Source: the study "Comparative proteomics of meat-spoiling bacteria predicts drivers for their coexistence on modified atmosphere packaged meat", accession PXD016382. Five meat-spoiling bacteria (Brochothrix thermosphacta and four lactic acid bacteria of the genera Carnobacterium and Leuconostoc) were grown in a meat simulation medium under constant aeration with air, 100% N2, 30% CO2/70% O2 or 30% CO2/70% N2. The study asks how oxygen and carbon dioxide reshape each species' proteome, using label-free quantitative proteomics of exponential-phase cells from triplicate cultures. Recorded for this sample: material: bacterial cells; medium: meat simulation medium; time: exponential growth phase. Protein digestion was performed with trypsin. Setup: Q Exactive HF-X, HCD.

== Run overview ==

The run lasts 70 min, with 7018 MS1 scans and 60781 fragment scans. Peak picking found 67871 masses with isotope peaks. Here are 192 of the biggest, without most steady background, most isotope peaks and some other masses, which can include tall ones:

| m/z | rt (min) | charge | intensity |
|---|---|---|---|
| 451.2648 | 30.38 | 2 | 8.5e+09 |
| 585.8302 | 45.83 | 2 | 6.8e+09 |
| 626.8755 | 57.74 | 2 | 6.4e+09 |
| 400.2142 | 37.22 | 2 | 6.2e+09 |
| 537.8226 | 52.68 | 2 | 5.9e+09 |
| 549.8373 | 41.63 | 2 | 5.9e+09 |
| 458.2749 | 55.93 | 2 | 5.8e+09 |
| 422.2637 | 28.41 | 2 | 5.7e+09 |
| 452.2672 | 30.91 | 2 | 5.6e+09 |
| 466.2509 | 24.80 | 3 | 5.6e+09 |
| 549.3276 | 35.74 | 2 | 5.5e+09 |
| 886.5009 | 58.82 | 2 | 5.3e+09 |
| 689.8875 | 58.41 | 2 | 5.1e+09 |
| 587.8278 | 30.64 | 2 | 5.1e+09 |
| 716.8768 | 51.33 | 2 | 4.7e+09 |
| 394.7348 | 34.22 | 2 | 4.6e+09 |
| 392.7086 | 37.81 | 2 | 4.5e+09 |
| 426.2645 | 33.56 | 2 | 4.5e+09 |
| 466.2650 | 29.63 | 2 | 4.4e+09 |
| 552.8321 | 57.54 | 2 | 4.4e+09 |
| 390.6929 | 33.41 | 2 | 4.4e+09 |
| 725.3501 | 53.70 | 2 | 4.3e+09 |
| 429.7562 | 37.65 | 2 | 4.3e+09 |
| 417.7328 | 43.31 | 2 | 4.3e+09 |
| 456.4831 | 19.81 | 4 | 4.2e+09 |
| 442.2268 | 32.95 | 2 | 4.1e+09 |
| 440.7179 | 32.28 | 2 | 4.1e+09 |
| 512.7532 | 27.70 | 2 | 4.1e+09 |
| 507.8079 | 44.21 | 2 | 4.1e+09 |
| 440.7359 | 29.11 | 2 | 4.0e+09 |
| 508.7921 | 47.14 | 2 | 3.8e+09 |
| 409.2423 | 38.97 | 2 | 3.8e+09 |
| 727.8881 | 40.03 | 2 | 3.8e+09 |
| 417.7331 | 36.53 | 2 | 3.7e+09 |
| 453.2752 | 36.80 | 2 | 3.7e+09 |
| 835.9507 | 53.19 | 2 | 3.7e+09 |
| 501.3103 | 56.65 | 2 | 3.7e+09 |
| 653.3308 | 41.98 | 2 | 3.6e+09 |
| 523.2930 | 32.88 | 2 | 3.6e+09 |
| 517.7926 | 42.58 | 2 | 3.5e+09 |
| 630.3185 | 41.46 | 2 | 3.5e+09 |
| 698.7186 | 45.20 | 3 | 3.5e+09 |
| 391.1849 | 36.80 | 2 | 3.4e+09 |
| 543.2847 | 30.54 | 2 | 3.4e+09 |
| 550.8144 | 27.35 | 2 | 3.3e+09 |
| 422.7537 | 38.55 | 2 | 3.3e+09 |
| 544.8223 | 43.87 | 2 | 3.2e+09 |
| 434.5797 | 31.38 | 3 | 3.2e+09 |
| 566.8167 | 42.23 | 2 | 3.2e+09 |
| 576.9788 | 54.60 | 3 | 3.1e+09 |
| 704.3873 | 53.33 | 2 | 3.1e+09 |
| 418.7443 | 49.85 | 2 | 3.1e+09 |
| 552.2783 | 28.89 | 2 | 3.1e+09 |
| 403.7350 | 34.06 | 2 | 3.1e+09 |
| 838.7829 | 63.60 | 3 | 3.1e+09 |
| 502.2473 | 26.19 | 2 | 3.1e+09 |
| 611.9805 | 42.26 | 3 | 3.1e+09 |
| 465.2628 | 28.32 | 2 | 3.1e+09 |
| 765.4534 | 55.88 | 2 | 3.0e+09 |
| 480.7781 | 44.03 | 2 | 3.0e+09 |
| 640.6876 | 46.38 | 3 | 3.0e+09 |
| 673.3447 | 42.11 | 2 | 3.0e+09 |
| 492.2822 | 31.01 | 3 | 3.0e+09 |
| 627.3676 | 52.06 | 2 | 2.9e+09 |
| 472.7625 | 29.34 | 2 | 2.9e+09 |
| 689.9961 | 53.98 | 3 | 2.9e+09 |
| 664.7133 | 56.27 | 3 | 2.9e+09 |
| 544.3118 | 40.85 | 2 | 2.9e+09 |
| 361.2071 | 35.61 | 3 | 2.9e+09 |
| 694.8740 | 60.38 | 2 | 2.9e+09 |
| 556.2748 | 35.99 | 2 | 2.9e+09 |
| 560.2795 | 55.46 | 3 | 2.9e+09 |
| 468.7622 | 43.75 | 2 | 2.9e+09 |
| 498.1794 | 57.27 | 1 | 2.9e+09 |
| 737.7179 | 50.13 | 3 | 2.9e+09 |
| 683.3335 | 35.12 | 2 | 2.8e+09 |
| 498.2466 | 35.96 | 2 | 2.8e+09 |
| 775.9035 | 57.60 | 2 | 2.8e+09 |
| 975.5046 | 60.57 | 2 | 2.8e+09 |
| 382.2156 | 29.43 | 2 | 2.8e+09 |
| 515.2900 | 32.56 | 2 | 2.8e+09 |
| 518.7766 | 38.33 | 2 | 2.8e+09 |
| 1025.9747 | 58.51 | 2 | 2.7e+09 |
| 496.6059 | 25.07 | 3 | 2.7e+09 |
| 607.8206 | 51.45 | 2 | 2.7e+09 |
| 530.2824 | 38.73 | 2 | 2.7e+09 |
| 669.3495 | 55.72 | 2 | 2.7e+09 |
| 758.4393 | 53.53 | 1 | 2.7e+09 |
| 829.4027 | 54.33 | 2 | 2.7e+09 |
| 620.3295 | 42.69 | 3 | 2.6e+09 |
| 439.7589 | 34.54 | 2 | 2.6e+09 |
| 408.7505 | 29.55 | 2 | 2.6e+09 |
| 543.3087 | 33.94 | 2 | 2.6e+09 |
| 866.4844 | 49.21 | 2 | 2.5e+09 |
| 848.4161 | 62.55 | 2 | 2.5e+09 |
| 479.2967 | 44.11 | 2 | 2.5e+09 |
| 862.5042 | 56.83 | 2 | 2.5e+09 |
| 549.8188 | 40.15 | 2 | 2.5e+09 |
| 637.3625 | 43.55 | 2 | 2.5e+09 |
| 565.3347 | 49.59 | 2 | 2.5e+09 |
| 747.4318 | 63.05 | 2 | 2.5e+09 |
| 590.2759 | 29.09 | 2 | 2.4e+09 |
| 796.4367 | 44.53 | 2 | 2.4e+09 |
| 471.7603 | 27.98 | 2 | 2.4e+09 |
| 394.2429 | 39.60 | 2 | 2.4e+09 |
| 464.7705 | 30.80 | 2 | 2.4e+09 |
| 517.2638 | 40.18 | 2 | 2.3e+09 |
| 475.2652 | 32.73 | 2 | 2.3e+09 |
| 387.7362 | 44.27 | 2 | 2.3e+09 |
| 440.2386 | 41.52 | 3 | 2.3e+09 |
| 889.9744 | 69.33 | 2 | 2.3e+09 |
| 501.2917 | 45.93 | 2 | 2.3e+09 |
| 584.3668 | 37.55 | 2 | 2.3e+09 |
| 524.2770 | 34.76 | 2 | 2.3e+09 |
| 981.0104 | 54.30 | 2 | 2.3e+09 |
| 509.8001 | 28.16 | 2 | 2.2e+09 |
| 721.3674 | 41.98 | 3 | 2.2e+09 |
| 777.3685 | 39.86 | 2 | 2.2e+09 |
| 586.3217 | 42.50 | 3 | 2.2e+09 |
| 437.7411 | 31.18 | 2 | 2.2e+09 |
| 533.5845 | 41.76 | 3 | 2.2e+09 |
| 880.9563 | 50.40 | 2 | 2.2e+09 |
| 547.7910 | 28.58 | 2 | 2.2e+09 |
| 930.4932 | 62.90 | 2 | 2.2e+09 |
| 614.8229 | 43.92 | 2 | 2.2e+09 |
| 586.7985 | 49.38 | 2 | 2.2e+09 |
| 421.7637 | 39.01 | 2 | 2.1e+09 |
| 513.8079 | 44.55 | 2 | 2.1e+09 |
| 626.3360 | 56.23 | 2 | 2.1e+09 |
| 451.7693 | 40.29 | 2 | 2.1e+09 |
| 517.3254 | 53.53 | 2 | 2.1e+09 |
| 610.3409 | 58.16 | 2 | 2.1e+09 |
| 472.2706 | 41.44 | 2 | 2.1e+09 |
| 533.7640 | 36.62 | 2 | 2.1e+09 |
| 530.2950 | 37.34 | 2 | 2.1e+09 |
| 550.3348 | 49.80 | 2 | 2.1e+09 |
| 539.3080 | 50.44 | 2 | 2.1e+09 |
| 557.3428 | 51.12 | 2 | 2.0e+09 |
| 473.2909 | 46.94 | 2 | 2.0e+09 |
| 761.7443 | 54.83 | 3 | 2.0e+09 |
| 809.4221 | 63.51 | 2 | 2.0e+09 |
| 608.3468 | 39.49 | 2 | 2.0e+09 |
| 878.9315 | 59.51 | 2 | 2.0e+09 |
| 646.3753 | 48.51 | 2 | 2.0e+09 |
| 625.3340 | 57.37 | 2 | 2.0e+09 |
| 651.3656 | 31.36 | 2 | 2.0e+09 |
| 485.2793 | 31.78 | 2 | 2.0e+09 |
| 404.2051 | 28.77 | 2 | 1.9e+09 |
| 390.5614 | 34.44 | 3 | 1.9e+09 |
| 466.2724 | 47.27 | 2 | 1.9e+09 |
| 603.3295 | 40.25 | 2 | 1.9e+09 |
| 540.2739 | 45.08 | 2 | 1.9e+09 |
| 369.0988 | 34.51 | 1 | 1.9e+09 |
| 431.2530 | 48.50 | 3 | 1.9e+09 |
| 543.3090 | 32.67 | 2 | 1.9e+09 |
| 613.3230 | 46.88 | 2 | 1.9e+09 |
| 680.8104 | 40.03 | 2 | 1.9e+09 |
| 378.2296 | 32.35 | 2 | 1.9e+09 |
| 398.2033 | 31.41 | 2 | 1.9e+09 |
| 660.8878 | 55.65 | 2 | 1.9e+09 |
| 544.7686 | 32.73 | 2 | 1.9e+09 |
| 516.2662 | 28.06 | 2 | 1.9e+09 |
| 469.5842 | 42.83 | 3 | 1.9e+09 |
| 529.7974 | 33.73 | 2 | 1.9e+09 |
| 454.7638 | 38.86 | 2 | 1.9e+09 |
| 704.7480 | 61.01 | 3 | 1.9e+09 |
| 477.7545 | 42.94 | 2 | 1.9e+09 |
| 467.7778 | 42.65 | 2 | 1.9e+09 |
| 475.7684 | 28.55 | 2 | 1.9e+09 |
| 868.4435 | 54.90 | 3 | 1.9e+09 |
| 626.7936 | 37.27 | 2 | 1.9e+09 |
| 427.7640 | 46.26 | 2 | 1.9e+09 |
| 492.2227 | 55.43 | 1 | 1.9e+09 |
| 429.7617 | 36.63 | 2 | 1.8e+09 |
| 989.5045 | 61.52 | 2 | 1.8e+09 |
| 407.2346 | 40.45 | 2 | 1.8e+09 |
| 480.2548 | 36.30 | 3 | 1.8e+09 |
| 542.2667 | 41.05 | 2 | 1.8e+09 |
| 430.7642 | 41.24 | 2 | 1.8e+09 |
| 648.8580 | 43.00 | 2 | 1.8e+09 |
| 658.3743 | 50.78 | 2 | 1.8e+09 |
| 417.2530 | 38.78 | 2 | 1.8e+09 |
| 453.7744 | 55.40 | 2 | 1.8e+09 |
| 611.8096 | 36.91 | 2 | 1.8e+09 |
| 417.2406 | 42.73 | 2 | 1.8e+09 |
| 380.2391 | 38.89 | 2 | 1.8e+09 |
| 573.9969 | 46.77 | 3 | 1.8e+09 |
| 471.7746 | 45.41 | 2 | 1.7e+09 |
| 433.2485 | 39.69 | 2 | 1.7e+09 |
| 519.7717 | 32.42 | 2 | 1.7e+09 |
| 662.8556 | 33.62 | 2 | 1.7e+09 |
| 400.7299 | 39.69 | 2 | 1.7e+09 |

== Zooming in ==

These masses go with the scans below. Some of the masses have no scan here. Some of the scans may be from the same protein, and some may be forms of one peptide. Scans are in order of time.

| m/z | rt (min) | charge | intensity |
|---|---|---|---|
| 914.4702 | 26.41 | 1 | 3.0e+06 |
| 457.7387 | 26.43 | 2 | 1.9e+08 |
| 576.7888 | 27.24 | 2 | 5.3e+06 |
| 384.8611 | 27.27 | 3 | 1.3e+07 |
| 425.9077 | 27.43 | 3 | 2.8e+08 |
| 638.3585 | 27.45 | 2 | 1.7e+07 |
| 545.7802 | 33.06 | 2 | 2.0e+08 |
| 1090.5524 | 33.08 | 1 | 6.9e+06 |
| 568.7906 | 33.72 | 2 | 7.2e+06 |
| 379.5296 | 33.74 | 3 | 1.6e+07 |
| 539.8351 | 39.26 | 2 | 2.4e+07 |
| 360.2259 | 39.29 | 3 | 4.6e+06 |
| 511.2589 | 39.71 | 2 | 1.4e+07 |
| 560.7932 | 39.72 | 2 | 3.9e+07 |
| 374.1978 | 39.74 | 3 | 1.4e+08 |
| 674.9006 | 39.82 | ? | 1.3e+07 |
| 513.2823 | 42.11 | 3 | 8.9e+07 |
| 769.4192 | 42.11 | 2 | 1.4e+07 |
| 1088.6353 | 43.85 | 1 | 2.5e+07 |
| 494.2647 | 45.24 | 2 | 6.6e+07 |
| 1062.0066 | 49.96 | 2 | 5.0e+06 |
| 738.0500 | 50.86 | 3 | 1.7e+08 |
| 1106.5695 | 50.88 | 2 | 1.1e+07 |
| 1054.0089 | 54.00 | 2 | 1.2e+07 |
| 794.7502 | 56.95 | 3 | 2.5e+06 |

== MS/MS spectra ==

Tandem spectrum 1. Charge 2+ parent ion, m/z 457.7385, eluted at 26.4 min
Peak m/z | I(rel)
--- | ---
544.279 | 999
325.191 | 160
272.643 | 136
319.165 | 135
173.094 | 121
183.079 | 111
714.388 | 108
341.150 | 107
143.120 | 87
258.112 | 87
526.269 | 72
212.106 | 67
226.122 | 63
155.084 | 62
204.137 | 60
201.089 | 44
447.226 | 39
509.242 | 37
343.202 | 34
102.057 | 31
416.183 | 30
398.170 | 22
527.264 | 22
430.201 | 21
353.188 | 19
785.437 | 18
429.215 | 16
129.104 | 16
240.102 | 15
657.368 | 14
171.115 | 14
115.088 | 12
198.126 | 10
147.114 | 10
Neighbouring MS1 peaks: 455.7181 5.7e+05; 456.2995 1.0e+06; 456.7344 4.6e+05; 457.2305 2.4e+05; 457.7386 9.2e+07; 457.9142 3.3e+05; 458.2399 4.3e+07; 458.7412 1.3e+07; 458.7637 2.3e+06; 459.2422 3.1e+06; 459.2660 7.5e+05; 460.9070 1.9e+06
Best hit: EAGLPQDGK - confident
Explained peaks: 102.057 (a1), 129.104 (y1-H2O), 143.120 (GL-CO internal), 147.114 (y1), 171.115 (GL internal), 173.094 (a2), 183.079 (b2-H2O), 198.126 (PQ-CO internal), 201.089 (b2), 204.137 (y2), 226.122 (PQ internal), 240.102 (b3-H2O), 258.112 (b3), 272.643 (y5²⁺), 319.165 (y3), 341.150 (PQD internal), 353.188 (b4-H2O), 398.170 (PQDG internal), 429.215 (y4-H2O), 430.201 (y4-NH3), 447.226 (y4), 526.269 (y5-H2O), 544.279 (y5), 657.368 (y6), 714.388 (y7)

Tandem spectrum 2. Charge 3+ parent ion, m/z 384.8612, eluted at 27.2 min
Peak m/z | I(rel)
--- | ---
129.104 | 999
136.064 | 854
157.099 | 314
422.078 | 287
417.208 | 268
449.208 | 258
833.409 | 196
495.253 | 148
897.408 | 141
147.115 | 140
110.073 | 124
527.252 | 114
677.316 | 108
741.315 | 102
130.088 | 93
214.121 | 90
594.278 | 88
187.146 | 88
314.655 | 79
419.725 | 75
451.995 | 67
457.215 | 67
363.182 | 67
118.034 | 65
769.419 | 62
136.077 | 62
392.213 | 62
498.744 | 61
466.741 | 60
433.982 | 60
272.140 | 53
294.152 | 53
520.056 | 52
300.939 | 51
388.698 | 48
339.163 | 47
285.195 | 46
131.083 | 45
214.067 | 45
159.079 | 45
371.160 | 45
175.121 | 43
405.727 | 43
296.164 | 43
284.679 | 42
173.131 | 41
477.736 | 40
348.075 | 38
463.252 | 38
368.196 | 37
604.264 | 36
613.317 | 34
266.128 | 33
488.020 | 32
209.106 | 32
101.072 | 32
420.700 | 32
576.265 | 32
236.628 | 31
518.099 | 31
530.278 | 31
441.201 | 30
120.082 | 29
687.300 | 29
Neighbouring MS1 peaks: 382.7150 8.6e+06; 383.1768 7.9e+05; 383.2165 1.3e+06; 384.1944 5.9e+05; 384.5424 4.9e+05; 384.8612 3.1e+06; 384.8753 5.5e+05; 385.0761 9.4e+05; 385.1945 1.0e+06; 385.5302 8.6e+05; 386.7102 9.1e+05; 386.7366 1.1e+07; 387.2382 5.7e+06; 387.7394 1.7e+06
Best hit: VGVGVM(ox)HYM(ox)K - confident
Explained peaks: 110.073 (imm H), 129.104 (a2), 130.088 (y1-NH3), 136.077 (imm Y), 147.115 (y1), 157.099 (b2), 214.121 (GVG internal), 294.152 (y2), 339.163 (y5-CH4SO²⁺), 371.160 (y5²⁺), 388.698 (y6-CH4SO²⁺), 417.208 (y7-CH4SO²⁺), 420.700 (y6²⁺), 449.208 (y7²⁺), 457.215 (y3), 466.741 (y8-CH4SO²⁺), 495.253 (y9-CH4SO²⁺), 498.744 (y8²⁺), 527.252 (y9²⁺), 530.278 (y4-CH4SO), 576.265 (y4-H2O), 594.278 (y4), 677.316 (y5-CH4SO), 741.315 (y5), 833.409 (y7-CH4SO), 897.408 (y7)

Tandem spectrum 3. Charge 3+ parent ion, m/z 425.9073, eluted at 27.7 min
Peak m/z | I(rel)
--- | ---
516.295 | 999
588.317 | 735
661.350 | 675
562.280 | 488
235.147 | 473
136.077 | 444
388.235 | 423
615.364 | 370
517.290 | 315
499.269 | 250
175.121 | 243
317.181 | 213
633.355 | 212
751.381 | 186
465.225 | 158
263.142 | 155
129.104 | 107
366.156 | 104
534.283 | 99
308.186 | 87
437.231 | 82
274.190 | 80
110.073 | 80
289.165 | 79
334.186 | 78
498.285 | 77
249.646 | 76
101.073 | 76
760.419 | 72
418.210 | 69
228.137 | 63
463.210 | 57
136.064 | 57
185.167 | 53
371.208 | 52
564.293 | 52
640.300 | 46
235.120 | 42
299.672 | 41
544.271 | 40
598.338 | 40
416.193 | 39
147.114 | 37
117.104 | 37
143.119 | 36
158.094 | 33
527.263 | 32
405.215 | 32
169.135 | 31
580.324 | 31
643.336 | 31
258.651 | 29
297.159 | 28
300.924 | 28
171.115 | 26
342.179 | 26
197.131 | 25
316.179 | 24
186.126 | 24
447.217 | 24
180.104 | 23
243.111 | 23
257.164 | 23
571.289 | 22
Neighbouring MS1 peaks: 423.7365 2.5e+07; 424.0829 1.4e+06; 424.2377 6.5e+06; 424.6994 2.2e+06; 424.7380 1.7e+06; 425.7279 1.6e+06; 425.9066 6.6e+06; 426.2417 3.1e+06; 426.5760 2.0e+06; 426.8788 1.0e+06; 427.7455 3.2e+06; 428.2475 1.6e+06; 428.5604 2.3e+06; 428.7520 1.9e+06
Best hit: VPHGGGGVVQNVR - confident
Explained peaks: 101.073 (imm Q), 110.073 (imm H), 158.094 (y1-NH3), 169.135 (a2), 175.121 (y1), 197.131 (b2), 228.137 (VQ internal), 235.120 (PH internal), 243.111 (QN internal), 257.164 (y2-NH3), 258.651 (y4²⁺), 274.190 (y2), 299.672 (y5-NH3²⁺), 308.186 (y5²⁺), 316.179 (b3-H2O), 342.179 (VQN internal), 371.208 (y3-NH3), 388.235 (y3), 463.210 (PHGGGG internal), 498.285 (y4-H2O), 499.269 (y4-NH3), 516.295 (y4), 534.283 (a7), 544.271 (b7-H2O), 562.280 (b7), 598.338 (y5-NH3), 615.364 (y5), 633.355 (a8), 643.336 (b8-H2O), 661.350 (b8), 760.419 (b9)

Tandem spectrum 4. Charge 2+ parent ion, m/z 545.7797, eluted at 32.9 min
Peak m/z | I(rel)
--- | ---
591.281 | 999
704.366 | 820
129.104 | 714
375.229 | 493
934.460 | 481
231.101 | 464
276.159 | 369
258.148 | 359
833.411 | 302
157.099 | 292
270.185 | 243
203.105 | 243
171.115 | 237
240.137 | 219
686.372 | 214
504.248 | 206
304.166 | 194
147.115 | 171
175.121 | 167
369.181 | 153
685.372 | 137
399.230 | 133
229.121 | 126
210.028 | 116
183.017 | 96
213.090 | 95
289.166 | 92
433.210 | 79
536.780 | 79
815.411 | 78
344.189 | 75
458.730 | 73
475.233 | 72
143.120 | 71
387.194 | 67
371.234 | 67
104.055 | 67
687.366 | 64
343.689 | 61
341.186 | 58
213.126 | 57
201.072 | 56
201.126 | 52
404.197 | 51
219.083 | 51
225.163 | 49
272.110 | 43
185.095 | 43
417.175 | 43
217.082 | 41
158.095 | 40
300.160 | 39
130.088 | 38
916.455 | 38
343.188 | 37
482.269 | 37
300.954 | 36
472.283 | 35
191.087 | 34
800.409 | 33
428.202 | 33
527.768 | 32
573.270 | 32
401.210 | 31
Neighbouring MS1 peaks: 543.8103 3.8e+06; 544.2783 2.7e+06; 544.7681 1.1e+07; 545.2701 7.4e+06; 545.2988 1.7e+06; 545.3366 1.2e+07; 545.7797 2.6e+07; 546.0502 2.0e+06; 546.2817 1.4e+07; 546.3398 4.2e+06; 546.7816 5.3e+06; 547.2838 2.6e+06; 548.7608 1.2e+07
Best hit: GVTELSAEER - confident
Explained peaks: 129.104 (a2), 157.099 (b2), 158.095 (y1-NH3), 175.121 (y1), 201.126 (VT internal), 203.105 (TE-CO internal), 213.090 (TE-H2O internal), 231.101 (TE internal), 240.137 (b3-H2O), 258.148 (b3), 304.166 (y2), 344.189 (TEL internal), 369.181 (b4-H2O), 387.194 (b4), 401.210 (ELSA internal), 433.210 (y3), 458.730 (y8-H2O²⁺), 482.269 (b5-H2O), 504.248 (y4), 536.780 (parent-H2O²⁺), 573.270 (y5-H2O), 591.281 (y5), 704.366 (y6), 833.411 (y7), 916.455 (y8-H2O), 934.460 (y8)

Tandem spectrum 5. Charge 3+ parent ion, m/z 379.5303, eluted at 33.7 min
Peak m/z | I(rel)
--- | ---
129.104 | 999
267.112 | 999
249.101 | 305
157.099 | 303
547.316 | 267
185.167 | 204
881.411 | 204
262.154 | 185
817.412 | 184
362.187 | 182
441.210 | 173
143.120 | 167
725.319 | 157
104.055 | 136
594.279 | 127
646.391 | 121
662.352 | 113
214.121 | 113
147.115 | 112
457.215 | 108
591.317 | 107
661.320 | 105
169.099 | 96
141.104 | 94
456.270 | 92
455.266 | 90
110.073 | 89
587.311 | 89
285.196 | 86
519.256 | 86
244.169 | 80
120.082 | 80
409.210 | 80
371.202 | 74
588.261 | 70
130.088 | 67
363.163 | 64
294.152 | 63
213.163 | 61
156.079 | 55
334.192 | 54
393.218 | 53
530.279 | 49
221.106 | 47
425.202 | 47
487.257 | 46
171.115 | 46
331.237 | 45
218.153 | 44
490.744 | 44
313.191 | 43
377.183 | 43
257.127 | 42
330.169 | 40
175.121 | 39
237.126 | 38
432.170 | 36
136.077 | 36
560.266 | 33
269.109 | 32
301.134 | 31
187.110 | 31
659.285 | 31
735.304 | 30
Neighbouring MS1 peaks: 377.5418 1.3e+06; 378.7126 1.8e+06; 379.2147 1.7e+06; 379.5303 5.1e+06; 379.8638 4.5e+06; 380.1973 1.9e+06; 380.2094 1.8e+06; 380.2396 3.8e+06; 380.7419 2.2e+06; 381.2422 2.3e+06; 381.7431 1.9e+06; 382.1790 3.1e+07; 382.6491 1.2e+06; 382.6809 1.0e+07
Against scan 2, this peptide measures about 15.99 Da lighter. Recurring here: scan 2's b2, y1, y2, y3 and y4. Moved by the same mass, divided by the ion's charge: that scan's y5 to 725.319, y5²⁺ to 363.163, y7 to 881.411, y7²⁺ to 441.210, y8²⁺ to 490.744.
Best hit: VGVGVMHYM(ox)K - confident
Explained peaks: 104.055 (imm M), 110.073 (imm H), 129.104 (a2), 130.088 (y1-NH3), 136.077 (imm Y), 147.115 (y1), 157.099 (b2), 214.121 (GVG internal), 285.196 (a4), 294.152 (y2), 313.191 (b4), 363.163 (y5²⁺), 393.218 (y3-CH4SO), 409.210 (y7-CH4SO²⁺), 425.202 (GVMH internal), 441.210 (y7²⁺), 457.215 (y3), 487.257 (y9-CH4SO²⁺), 490.744 (y8²⁺), 519.256 (y9²⁺), 530.279 (y4-CH4SO), 594.279 (y4), 661.320 (y5-CH4SO), 662.352 (b7-H2O), 725.319 (y5), 817.412 (y7-CH4SO), 881.411 (y7)

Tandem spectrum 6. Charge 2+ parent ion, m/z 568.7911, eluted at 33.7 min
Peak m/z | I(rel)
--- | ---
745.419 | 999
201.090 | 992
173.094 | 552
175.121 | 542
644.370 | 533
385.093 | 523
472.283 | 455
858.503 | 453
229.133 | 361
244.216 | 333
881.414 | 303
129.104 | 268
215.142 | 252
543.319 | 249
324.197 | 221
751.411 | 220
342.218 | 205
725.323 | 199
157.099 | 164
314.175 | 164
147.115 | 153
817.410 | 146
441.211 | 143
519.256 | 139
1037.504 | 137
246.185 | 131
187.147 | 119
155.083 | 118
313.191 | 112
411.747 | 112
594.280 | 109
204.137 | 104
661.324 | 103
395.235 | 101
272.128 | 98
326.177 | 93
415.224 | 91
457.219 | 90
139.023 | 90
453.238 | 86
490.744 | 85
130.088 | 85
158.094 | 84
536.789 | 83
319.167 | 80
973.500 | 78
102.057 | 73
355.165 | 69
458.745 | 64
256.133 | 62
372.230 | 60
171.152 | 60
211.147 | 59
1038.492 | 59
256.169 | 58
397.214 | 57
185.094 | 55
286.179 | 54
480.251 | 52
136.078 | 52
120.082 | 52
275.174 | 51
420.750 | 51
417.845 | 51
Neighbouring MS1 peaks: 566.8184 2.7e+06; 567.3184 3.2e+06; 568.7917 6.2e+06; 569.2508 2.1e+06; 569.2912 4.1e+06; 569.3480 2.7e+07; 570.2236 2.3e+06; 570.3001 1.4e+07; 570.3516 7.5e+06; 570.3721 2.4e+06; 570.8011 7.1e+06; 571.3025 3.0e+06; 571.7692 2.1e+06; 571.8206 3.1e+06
Same neutral mass as scan 5, at another charge and at about the same time. The peaks in common include that scan's y1, y3, y4, y5, y7, y7²⁺, y8²⁺ and y9²⁺.
Best hit: VGVGVMHYM(ox)K - confident
Explained peaks: 129.104 (a2), 130.088 (y1-NH3), 136.078 (imm Y), 147.115 (y1), 157.099 (b2), 256.169 (b3), 313.191 (b4), 441.211 (y7²⁺), 457.219 (y3), 458.745 (y8-CH4SO²⁺), 490.744 (y8²⁺), 519.256 (y9²⁺), 536.789 (parent-CH4SO²⁺), 594.280 (y4), 661.324 (y5-CH4SO), 725.323 (y5), 817.410 (y7-CH4SO), 881.414 (y7), 973.500 (y9-CH4SO), 1037.504 (y9)

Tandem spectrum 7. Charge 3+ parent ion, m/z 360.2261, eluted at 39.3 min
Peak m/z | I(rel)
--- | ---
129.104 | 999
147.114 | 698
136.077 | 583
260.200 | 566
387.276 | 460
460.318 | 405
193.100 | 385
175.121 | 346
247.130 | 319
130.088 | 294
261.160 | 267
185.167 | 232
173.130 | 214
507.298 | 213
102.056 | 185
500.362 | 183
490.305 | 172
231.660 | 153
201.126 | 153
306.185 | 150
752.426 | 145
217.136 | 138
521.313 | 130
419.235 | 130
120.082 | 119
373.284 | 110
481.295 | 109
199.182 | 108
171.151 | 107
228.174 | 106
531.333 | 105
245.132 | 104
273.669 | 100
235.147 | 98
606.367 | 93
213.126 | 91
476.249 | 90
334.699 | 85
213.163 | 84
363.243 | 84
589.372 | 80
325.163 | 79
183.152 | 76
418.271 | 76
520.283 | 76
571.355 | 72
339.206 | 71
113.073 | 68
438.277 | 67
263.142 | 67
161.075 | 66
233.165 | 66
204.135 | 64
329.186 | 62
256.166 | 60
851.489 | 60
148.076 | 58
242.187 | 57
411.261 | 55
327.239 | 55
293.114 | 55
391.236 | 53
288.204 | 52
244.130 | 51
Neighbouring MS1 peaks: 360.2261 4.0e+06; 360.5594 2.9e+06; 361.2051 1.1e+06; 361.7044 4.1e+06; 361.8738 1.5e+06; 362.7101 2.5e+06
Best hit: VKVYESIIK - confident
Explained peaks: 102.056 (imm E), 129.104 (y1-H2O), 130.088 (y1-NH3), 136.077 (imm Y), 147.114 (y1), 228.174 (b2), 242.187 (y2-H2O), 260.200 (y2), 327.239 (b3), 373.284 (y3), 391.236 (KVY internal), 460.318 (y4), 481.295 (y8-H2O²⁺), 490.305 (b4), 520.283 (KVYE internal), 571.355 (y5-H2O), 752.426 (y6), 851.489 (y7)

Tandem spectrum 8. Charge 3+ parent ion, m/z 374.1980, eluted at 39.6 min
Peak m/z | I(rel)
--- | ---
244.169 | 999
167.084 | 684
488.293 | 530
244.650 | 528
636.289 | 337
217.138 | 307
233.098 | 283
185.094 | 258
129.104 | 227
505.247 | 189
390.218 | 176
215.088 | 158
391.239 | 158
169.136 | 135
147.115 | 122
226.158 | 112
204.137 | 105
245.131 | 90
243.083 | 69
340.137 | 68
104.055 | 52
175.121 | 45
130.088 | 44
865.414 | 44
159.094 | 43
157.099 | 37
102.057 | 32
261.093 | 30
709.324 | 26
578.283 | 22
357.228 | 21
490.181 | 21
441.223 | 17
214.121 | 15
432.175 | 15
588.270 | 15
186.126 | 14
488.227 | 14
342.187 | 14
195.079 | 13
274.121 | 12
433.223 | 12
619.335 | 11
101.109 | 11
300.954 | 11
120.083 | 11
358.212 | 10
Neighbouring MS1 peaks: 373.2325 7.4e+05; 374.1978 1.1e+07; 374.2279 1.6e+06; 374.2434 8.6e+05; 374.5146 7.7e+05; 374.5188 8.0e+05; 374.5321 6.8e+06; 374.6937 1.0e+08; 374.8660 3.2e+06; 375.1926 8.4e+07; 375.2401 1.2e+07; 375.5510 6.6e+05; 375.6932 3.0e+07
Compared with scan 6, this peptide measures about 16.00 Da lighter. Recurring here: that scan's b2 and y1. Moved by the same mass: that scan's y3 to 441.223, y4 to 578.283, y5 to 709.324, y7 to 865.414.
Best hit: VGVGVMHYMK - fairly confident
Explained peaks: 101.109 (imm K), 104.055 (imm M), 129.104 (a2), 130.088 (y1-NH3), 147.115 (y1), 157.099 (b2), 441.223 (y3), 578.283 (y4), 709.324 (y5), 865.414 (y7)

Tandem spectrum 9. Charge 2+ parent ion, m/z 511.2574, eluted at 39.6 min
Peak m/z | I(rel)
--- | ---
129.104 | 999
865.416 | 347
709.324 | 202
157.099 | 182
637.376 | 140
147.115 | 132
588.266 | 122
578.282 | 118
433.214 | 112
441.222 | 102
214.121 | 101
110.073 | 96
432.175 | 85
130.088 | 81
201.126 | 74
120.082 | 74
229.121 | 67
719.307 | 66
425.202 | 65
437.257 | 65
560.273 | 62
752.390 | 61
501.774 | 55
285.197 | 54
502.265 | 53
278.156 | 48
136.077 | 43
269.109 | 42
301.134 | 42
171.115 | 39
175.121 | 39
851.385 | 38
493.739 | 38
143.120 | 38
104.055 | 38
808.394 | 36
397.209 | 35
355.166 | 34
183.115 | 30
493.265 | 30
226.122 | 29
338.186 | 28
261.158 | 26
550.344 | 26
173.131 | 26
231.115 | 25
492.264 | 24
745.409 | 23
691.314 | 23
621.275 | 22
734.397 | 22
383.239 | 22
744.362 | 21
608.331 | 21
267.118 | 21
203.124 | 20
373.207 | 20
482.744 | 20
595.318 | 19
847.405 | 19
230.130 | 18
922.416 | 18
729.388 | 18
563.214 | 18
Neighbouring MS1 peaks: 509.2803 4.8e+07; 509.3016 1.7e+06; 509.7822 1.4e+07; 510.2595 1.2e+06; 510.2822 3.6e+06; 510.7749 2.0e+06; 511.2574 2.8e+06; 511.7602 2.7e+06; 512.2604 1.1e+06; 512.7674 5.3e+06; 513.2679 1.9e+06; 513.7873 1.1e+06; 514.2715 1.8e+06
Relative to scan 8, the neutral mass is about 99.07 Da lighter. The two peak together, so the shorter may have broken off the longer in the ion source. Recurring here: scan 8's y1, y3, y4, y5 and y7.
Best hit: GVGVMHYMK - confident
Explained peaks: 104.055 (imm M), 110.073 (imm H), 129.104 (a2), 130.088 (y1-NH3), 136.077 (imm Y), 147.115 (y1), 157.099 (b2), 214.121 (b3), 269.109 (MH internal), 278.156 (y2), 301.134 (HY internal), 355.166 (y5²⁺), 425.202 (GVMH internal), 432.175 (MHY internal), 433.214 (y7²⁺), 441.222 (y3), 482.744 (y8²⁺), 560.273 (y4-H2O), 563.214 (MHYM internal), 578.282 (y4), 709.324 (y5), 744.362 (b7), 808.394 (y6), 865.416 (y7)

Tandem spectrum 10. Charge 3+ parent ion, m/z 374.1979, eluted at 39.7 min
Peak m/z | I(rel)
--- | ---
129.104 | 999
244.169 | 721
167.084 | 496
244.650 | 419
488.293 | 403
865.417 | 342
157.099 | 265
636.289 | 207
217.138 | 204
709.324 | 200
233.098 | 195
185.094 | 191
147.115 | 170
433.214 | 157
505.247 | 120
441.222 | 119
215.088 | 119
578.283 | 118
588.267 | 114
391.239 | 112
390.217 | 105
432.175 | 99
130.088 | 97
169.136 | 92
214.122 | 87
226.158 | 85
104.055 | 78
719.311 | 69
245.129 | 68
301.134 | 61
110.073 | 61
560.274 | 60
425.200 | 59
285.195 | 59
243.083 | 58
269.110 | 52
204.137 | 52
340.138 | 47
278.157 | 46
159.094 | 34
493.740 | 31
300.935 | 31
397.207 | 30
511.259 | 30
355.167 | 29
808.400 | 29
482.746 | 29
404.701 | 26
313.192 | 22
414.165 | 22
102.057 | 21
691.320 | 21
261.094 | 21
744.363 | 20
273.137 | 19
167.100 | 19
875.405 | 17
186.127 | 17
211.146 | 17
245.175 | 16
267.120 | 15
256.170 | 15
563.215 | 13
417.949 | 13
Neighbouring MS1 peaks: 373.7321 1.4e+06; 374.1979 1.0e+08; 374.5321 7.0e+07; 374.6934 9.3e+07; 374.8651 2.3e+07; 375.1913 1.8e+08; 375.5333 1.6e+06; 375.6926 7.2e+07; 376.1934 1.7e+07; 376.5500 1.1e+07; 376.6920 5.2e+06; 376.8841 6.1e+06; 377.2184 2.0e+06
Same precursor as scan 8 and at about the same time. Recurring here: that scan's b2, y1, y3, y4, y5 and y7.
Best hit: VGVGVMHYMK - confident
Explained peaks: 104.055 (imm M), 110.073 (imm H), 129.104 (a2), 130.088 (y1-NH3), 147.115 (y1), 157.099 (b2), 214.122 (GVG internal), 256.170 (b3), 278.157 (y2), 285.195 (a4), 313.192 (b4), 355.167 (y5²⁺), 404.701 (y6²⁺), 425.200 (GVMH internal), 432.175 (MHY internal), 433.214 (y7²⁺), 441.222 (y3), 482.746 (y8²⁺), 511.259 (y9²⁺), 560.274 (y4-H2O), 563.215 (MHYM internal), 578.283 (y4), 709.324 (y5), 808.400 (y6), 865.417 (y7)

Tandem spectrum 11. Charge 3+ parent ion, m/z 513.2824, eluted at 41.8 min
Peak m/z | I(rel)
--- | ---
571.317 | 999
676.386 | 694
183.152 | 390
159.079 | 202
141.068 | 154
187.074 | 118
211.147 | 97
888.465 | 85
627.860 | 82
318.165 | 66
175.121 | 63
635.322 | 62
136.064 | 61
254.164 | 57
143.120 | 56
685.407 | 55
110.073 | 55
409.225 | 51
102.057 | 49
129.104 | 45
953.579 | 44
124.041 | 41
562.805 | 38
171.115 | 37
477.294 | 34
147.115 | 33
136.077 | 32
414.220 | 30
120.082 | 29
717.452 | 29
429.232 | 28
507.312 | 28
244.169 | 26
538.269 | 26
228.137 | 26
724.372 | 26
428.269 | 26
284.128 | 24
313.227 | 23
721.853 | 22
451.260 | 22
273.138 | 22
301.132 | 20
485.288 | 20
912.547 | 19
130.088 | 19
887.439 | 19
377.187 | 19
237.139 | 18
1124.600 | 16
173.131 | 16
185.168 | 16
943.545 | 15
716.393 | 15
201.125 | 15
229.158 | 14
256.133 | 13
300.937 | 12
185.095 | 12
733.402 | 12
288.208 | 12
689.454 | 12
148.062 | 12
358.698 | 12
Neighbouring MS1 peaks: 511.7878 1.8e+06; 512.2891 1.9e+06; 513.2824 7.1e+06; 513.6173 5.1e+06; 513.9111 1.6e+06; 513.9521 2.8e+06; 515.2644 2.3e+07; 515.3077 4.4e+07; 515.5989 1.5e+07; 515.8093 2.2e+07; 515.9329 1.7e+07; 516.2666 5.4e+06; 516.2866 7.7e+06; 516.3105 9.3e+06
Best hit: GEPIPRPGVPESFR - confident
Explained peaks: 102.057 (imm E), 120.082 (imm F), 159.079 (a2), 175.121 (y1), 183.152 (PI-CO internal), 187.074 (b2), 211.147 (PI internal), 254.164 (PR internal), 256.133 (a3), 284.128 (b3), 318.165 (y5²⁺), 358.698 (y6-H2O²⁺), 409.225 (y3), 451.260 (y12³⁺), 507.312 (PRPGV internal), 538.269 (y4), 562.805 (y10-NH3²⁺), 571.317 (y10²⁺), 627.860 (y11²⁺), 635.322 (y5), 676.386 (y12²⁺), 888.465 (y8), 1124.600 (y10-NH3)

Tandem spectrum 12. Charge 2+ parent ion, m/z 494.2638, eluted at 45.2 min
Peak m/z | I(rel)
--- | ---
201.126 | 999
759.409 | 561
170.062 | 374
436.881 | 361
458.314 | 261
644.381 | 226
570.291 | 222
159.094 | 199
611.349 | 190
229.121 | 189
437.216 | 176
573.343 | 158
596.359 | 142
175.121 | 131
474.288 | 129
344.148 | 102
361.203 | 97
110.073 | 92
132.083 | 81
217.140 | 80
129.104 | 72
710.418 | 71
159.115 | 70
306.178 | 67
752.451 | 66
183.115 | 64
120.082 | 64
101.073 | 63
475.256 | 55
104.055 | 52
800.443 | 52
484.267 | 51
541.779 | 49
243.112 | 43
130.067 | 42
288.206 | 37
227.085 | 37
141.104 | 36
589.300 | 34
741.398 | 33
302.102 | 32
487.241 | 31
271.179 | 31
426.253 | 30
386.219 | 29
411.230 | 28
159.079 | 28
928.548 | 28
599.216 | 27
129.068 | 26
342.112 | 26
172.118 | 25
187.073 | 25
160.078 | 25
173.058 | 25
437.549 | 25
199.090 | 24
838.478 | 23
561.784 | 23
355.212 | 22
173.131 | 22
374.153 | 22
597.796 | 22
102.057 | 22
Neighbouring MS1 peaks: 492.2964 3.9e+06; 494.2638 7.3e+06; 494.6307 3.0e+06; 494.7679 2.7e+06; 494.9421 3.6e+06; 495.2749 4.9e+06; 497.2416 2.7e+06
Best hit: DLDADGIIR - confident
Explained peaks: 159.079 (DA-CO internal), 173.058 (DG internal), 175.121 (y1), 187.073 (DA internal), 201.126 (a2), 229.121 (b2), 271.179 (y2-NH3), 288.206 (y2), 302.102 (DAD internal), 344.148 (b3), 458.314 (y4), 573.343 (y5), 644.381 (y6), 741.398 (y7-H2O), 759.409 (y7)
Probable second peptide in the scan: MINQMIGVGIAHAK (3+), giving 355.212 (y3), 426.253 (y4), 487.241 (b4), 596.359 (y6), 752.451 (y8)

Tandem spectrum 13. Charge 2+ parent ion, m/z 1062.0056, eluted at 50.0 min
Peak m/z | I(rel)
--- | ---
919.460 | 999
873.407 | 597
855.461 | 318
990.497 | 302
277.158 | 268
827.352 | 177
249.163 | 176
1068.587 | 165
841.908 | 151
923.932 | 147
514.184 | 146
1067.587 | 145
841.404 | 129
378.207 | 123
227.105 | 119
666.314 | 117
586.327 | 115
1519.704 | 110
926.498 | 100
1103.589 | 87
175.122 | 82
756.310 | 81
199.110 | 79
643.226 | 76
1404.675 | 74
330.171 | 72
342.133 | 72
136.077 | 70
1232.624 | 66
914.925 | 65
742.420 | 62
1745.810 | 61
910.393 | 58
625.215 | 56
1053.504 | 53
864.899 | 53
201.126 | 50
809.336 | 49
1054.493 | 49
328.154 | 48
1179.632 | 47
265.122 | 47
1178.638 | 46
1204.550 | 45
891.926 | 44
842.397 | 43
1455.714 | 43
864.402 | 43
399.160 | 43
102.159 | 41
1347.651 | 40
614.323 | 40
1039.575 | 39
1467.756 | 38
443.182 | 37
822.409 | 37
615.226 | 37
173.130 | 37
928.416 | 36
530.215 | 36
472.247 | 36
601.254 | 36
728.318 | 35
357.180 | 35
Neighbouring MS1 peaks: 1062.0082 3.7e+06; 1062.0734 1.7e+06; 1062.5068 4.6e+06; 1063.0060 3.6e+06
Best hit: IYTPEN(deam)GDELAPGVNM(ox)MVR - tentative; else IYTPEN(deam)GDELAPGVNMM(ox)VR - tentative
Same sequence; the site is what is uncertain.
Explained peaks for the first candidate: 136.077 (imm Y), 175.122 (y1), 199.110 (TP internal), 227.105 (PE internal), 249.163 (a2), 265.122 (YT internal), 277.158 (b2), 328.154 (TPE internal), 342.133 (PEN(deam) internal), 378.207 (b3), 443.182 (TPEN(deam) internal), 514.184 (PEN(deam)GD internal), 643.226 (PEN(deam)GDE internal), 666.314 (y5), 822.409 (y7), 841.404 (y16-CH4SO²⁺), 841.908 (y16-CH4SO²⁺+i), 855.461 (y8-CH4SO), 864.402 (y16-H2O²⁺), 864.899 (y16-NH3²⁺), 873.407 (y16²⁺), 891.926 (y17-CH4SO²⁺), 914.925 (y17-H2O²⁺), 919.460 (y8), 923.932 (y17²⁺), 926.498 (y9-CH4SO), 990.497 (y9), 1103.589 (y10), 1204.550 (b11), 1232.624 (y11), 1347.651 (y12), 1404.675 (y13), 1455.714 (y14-CH4SO), 1519.704 (y14), 1745.810 (y16)

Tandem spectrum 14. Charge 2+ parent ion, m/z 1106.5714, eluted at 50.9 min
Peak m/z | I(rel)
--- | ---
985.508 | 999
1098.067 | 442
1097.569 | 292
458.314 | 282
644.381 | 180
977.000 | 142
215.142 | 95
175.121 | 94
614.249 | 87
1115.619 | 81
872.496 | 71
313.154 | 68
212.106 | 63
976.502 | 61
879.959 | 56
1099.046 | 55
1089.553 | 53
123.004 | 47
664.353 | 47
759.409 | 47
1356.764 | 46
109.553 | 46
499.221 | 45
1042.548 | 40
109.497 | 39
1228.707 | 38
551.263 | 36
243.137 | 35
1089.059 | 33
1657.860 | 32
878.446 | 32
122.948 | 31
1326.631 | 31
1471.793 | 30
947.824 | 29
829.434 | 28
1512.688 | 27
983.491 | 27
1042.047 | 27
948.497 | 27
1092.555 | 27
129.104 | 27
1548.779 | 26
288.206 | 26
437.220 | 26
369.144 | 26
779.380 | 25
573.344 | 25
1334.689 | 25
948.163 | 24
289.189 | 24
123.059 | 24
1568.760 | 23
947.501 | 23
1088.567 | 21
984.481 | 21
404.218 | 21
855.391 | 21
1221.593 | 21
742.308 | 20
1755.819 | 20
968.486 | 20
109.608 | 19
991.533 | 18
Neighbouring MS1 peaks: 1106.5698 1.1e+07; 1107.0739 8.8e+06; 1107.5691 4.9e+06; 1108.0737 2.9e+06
Against scan 12, this peptide measures about 1224.62 Da heavier. The peaks in common include that scan's y1, y2, y4, y5, y6 and y7. Moved by the same mass: scan 12's b3 to 1568.760 (b14 here).
Best hit: EIPNTGEDQLKDLDADGIIR - confident
Explained peaks: 175.121 (y1), 212.106 (PN internal), 215.142 (a2), 243.137 (b2), 288.206 (y2), 313.154 (PNT internal), 458.314 (y4), 499.221 (PNTGE internal), 573.344 (y5), 614.249 (PNTGED internal), 644.381 (y6), 759.409 (y7), 829.434 (y15²⁺), 872.496 (y8), 879.959 (y16²⁺), 976.502 (y18-H2O²⁺), 977.000 (y18-NH3²⁺), 985.508 (y18²⁺), 1042.047 (y19²⁺), 1042.548 (y19²⁺+i), 1097.569 (parent-H2O²⁺), 1098.067 (parent-NH3²⁺), 1115.619 (y10), 1228.707 (y11), 1356.764 (y12), 1471.793 (y13), 1568.760 (b14), 1657.860 (y15)

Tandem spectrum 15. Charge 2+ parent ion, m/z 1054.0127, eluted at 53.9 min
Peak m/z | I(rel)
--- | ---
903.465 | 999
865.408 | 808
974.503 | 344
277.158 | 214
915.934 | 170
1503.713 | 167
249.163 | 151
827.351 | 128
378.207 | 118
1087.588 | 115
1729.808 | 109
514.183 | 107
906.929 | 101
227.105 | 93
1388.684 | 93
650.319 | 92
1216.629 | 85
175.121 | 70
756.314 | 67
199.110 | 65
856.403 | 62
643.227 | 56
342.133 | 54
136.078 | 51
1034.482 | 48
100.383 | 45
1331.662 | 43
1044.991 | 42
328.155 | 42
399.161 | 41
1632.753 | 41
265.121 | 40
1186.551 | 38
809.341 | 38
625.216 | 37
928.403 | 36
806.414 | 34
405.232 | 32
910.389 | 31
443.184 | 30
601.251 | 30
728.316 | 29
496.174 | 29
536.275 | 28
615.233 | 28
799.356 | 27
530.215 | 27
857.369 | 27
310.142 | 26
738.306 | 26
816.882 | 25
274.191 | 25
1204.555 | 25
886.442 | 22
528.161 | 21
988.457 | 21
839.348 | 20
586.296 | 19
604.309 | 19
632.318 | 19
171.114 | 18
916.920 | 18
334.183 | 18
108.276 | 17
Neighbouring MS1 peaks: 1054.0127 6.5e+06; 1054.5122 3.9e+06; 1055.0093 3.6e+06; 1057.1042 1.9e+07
Best hit: IYTPEN(deam)GDELAPGVNMMVR - confident
Explained peaks: 136.078 (imm Y), 171.114 (TP-CO internal), 175.121 (y1), 199.110 (TP internal), 227.105 (PE internal), 249.163 (a2), 265.121 (YT internal), 274.191 (y2), 277.158 (b2), 310.142 (TPE-H2O internal), 328.155 (TPE internal), 342.133 (PEN(deam) internal), 378.207 (b3), 405.232 (y3), 443.184 (TPEN(deam) internal), 514.183 (PEN(deam)GD internal), 536.275 (y4), 586.296 (b5-H2O), 604.309 (b5), 643.227 (PEN(deam)GDE internal), 650.319 (y5), 806.414 (y7), 816.882 (y15²⁺), 856.403 (y16-H2O²⁺), 865.408 (y16²⁺), 886.442 (y8-NH3), 903.465 (y8), 906.929 (y17-H2O²⁺), 915.934 (y17²⁺), 974.503 (y9), 988.457 (y18-H2O²⁺), 1087.588 (y10), 1186.551 (b11-H2O), 1204.555 (b11), 1216.629 (y11), 1331.662 (y12), 1388.684 (y13), 1503.713 (y14), 1632.753 (y15), 1729.808 (y16)

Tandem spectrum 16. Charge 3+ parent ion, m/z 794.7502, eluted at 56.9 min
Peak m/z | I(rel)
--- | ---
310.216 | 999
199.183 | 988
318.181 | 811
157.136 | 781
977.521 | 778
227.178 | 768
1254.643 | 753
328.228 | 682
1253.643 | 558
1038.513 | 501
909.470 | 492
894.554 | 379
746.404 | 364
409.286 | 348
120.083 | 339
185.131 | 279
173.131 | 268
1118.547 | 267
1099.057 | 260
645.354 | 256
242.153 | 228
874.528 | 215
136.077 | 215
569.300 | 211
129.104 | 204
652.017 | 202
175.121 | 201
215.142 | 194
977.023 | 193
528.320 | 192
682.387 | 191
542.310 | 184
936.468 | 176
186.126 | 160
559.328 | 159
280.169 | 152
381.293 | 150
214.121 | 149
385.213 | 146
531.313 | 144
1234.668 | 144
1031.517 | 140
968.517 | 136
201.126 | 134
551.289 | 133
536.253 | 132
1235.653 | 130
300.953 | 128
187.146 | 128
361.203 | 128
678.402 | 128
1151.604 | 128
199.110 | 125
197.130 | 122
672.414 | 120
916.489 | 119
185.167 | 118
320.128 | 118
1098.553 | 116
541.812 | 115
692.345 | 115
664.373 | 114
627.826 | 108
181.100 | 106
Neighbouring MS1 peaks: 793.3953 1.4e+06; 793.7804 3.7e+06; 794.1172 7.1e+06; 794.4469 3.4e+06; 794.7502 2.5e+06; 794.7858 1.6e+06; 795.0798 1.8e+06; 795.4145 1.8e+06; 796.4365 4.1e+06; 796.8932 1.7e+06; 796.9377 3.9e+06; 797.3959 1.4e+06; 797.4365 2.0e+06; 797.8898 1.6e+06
Best hit: LGIHVASPVFDGASDDEIEAALR - fairly confident
Explained peaks: 120.083 (imm F), 175.121 (y1), 280.169 (y5²⁺), 559.328 (y5), 672.414 (y6), 678.402 (b7), 874.528 (b9), 916.489 (y8), 1031.517 (y9), 1118.547 (y10)

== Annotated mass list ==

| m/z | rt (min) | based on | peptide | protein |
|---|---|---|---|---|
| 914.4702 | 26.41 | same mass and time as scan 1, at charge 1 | EAGLPQDGK | rpoB |
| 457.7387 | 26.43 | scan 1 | EAGLPQDGK | rpoB |
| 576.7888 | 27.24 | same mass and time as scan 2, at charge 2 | VGVGVM(ox)HYM(ox)K | rpoB |
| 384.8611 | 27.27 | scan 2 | VGVGVM(ox)HYM(ox)K | rpoB |
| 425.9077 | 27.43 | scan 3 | VPHGGGGVVQNVR | rpoB |
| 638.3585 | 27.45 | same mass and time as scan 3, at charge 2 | VPHGGGGVVQNVR | rpoB |
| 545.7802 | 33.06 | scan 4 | GVTELSAEER | rpoB |
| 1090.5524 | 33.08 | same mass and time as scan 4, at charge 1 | GVTELSAEER | rpoB |
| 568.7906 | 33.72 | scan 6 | VGVGVMHYM(ox)K | rpoB |
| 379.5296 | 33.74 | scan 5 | VGVGVMHYM(ox)K | rpoB |
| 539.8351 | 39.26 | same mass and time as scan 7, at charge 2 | VKVYESIIK | rpoB |
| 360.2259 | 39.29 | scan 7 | VKVYESIIK | rpoB |
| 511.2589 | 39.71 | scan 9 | GVGVMHYMK | rpoB |
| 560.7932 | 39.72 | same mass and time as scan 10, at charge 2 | VGVGVMHYMK | rpoB |
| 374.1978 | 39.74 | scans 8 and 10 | VGVGVMHYMK | rpoB |
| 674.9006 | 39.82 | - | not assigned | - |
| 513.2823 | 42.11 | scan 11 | GEPIPRPGVPESFR | rpoB |
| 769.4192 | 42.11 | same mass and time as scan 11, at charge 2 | GEPIPRPGVPESFR | rpoB |
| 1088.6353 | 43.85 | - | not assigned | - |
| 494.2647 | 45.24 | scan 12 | DLDADGIIR | rpoB |
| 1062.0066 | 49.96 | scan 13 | IYTPEN(deam)GDELAPGVNM(ox)MVR (site uncertain) | rpoB |
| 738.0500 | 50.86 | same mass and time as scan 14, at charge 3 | EIPNTGEDQLKDLDADGIIR | rpoB |
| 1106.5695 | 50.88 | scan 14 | EIPNTGEDQLKDLDADGIIR | rpoB |
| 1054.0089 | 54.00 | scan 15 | IYTPEN(deam)GDELAPGVNMMVR | rpoB |
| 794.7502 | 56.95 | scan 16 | LGIHVASPVFDGASDDEIEAALR | rpoB |

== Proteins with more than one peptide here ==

- Scans 1, 2, 3, 4, 5, 6, 7, 8, 9, 10, 11, 12, 13, 14, 15 and 16: 11 peptides of DNA-directed RNA polymerase subunit beta (rpoB, A0AB35G0Y6). These scans cover residues 810-829, 848-857, 877-908, 981-1012, 1028-1037 and 1105-1127 of its 1204 residues.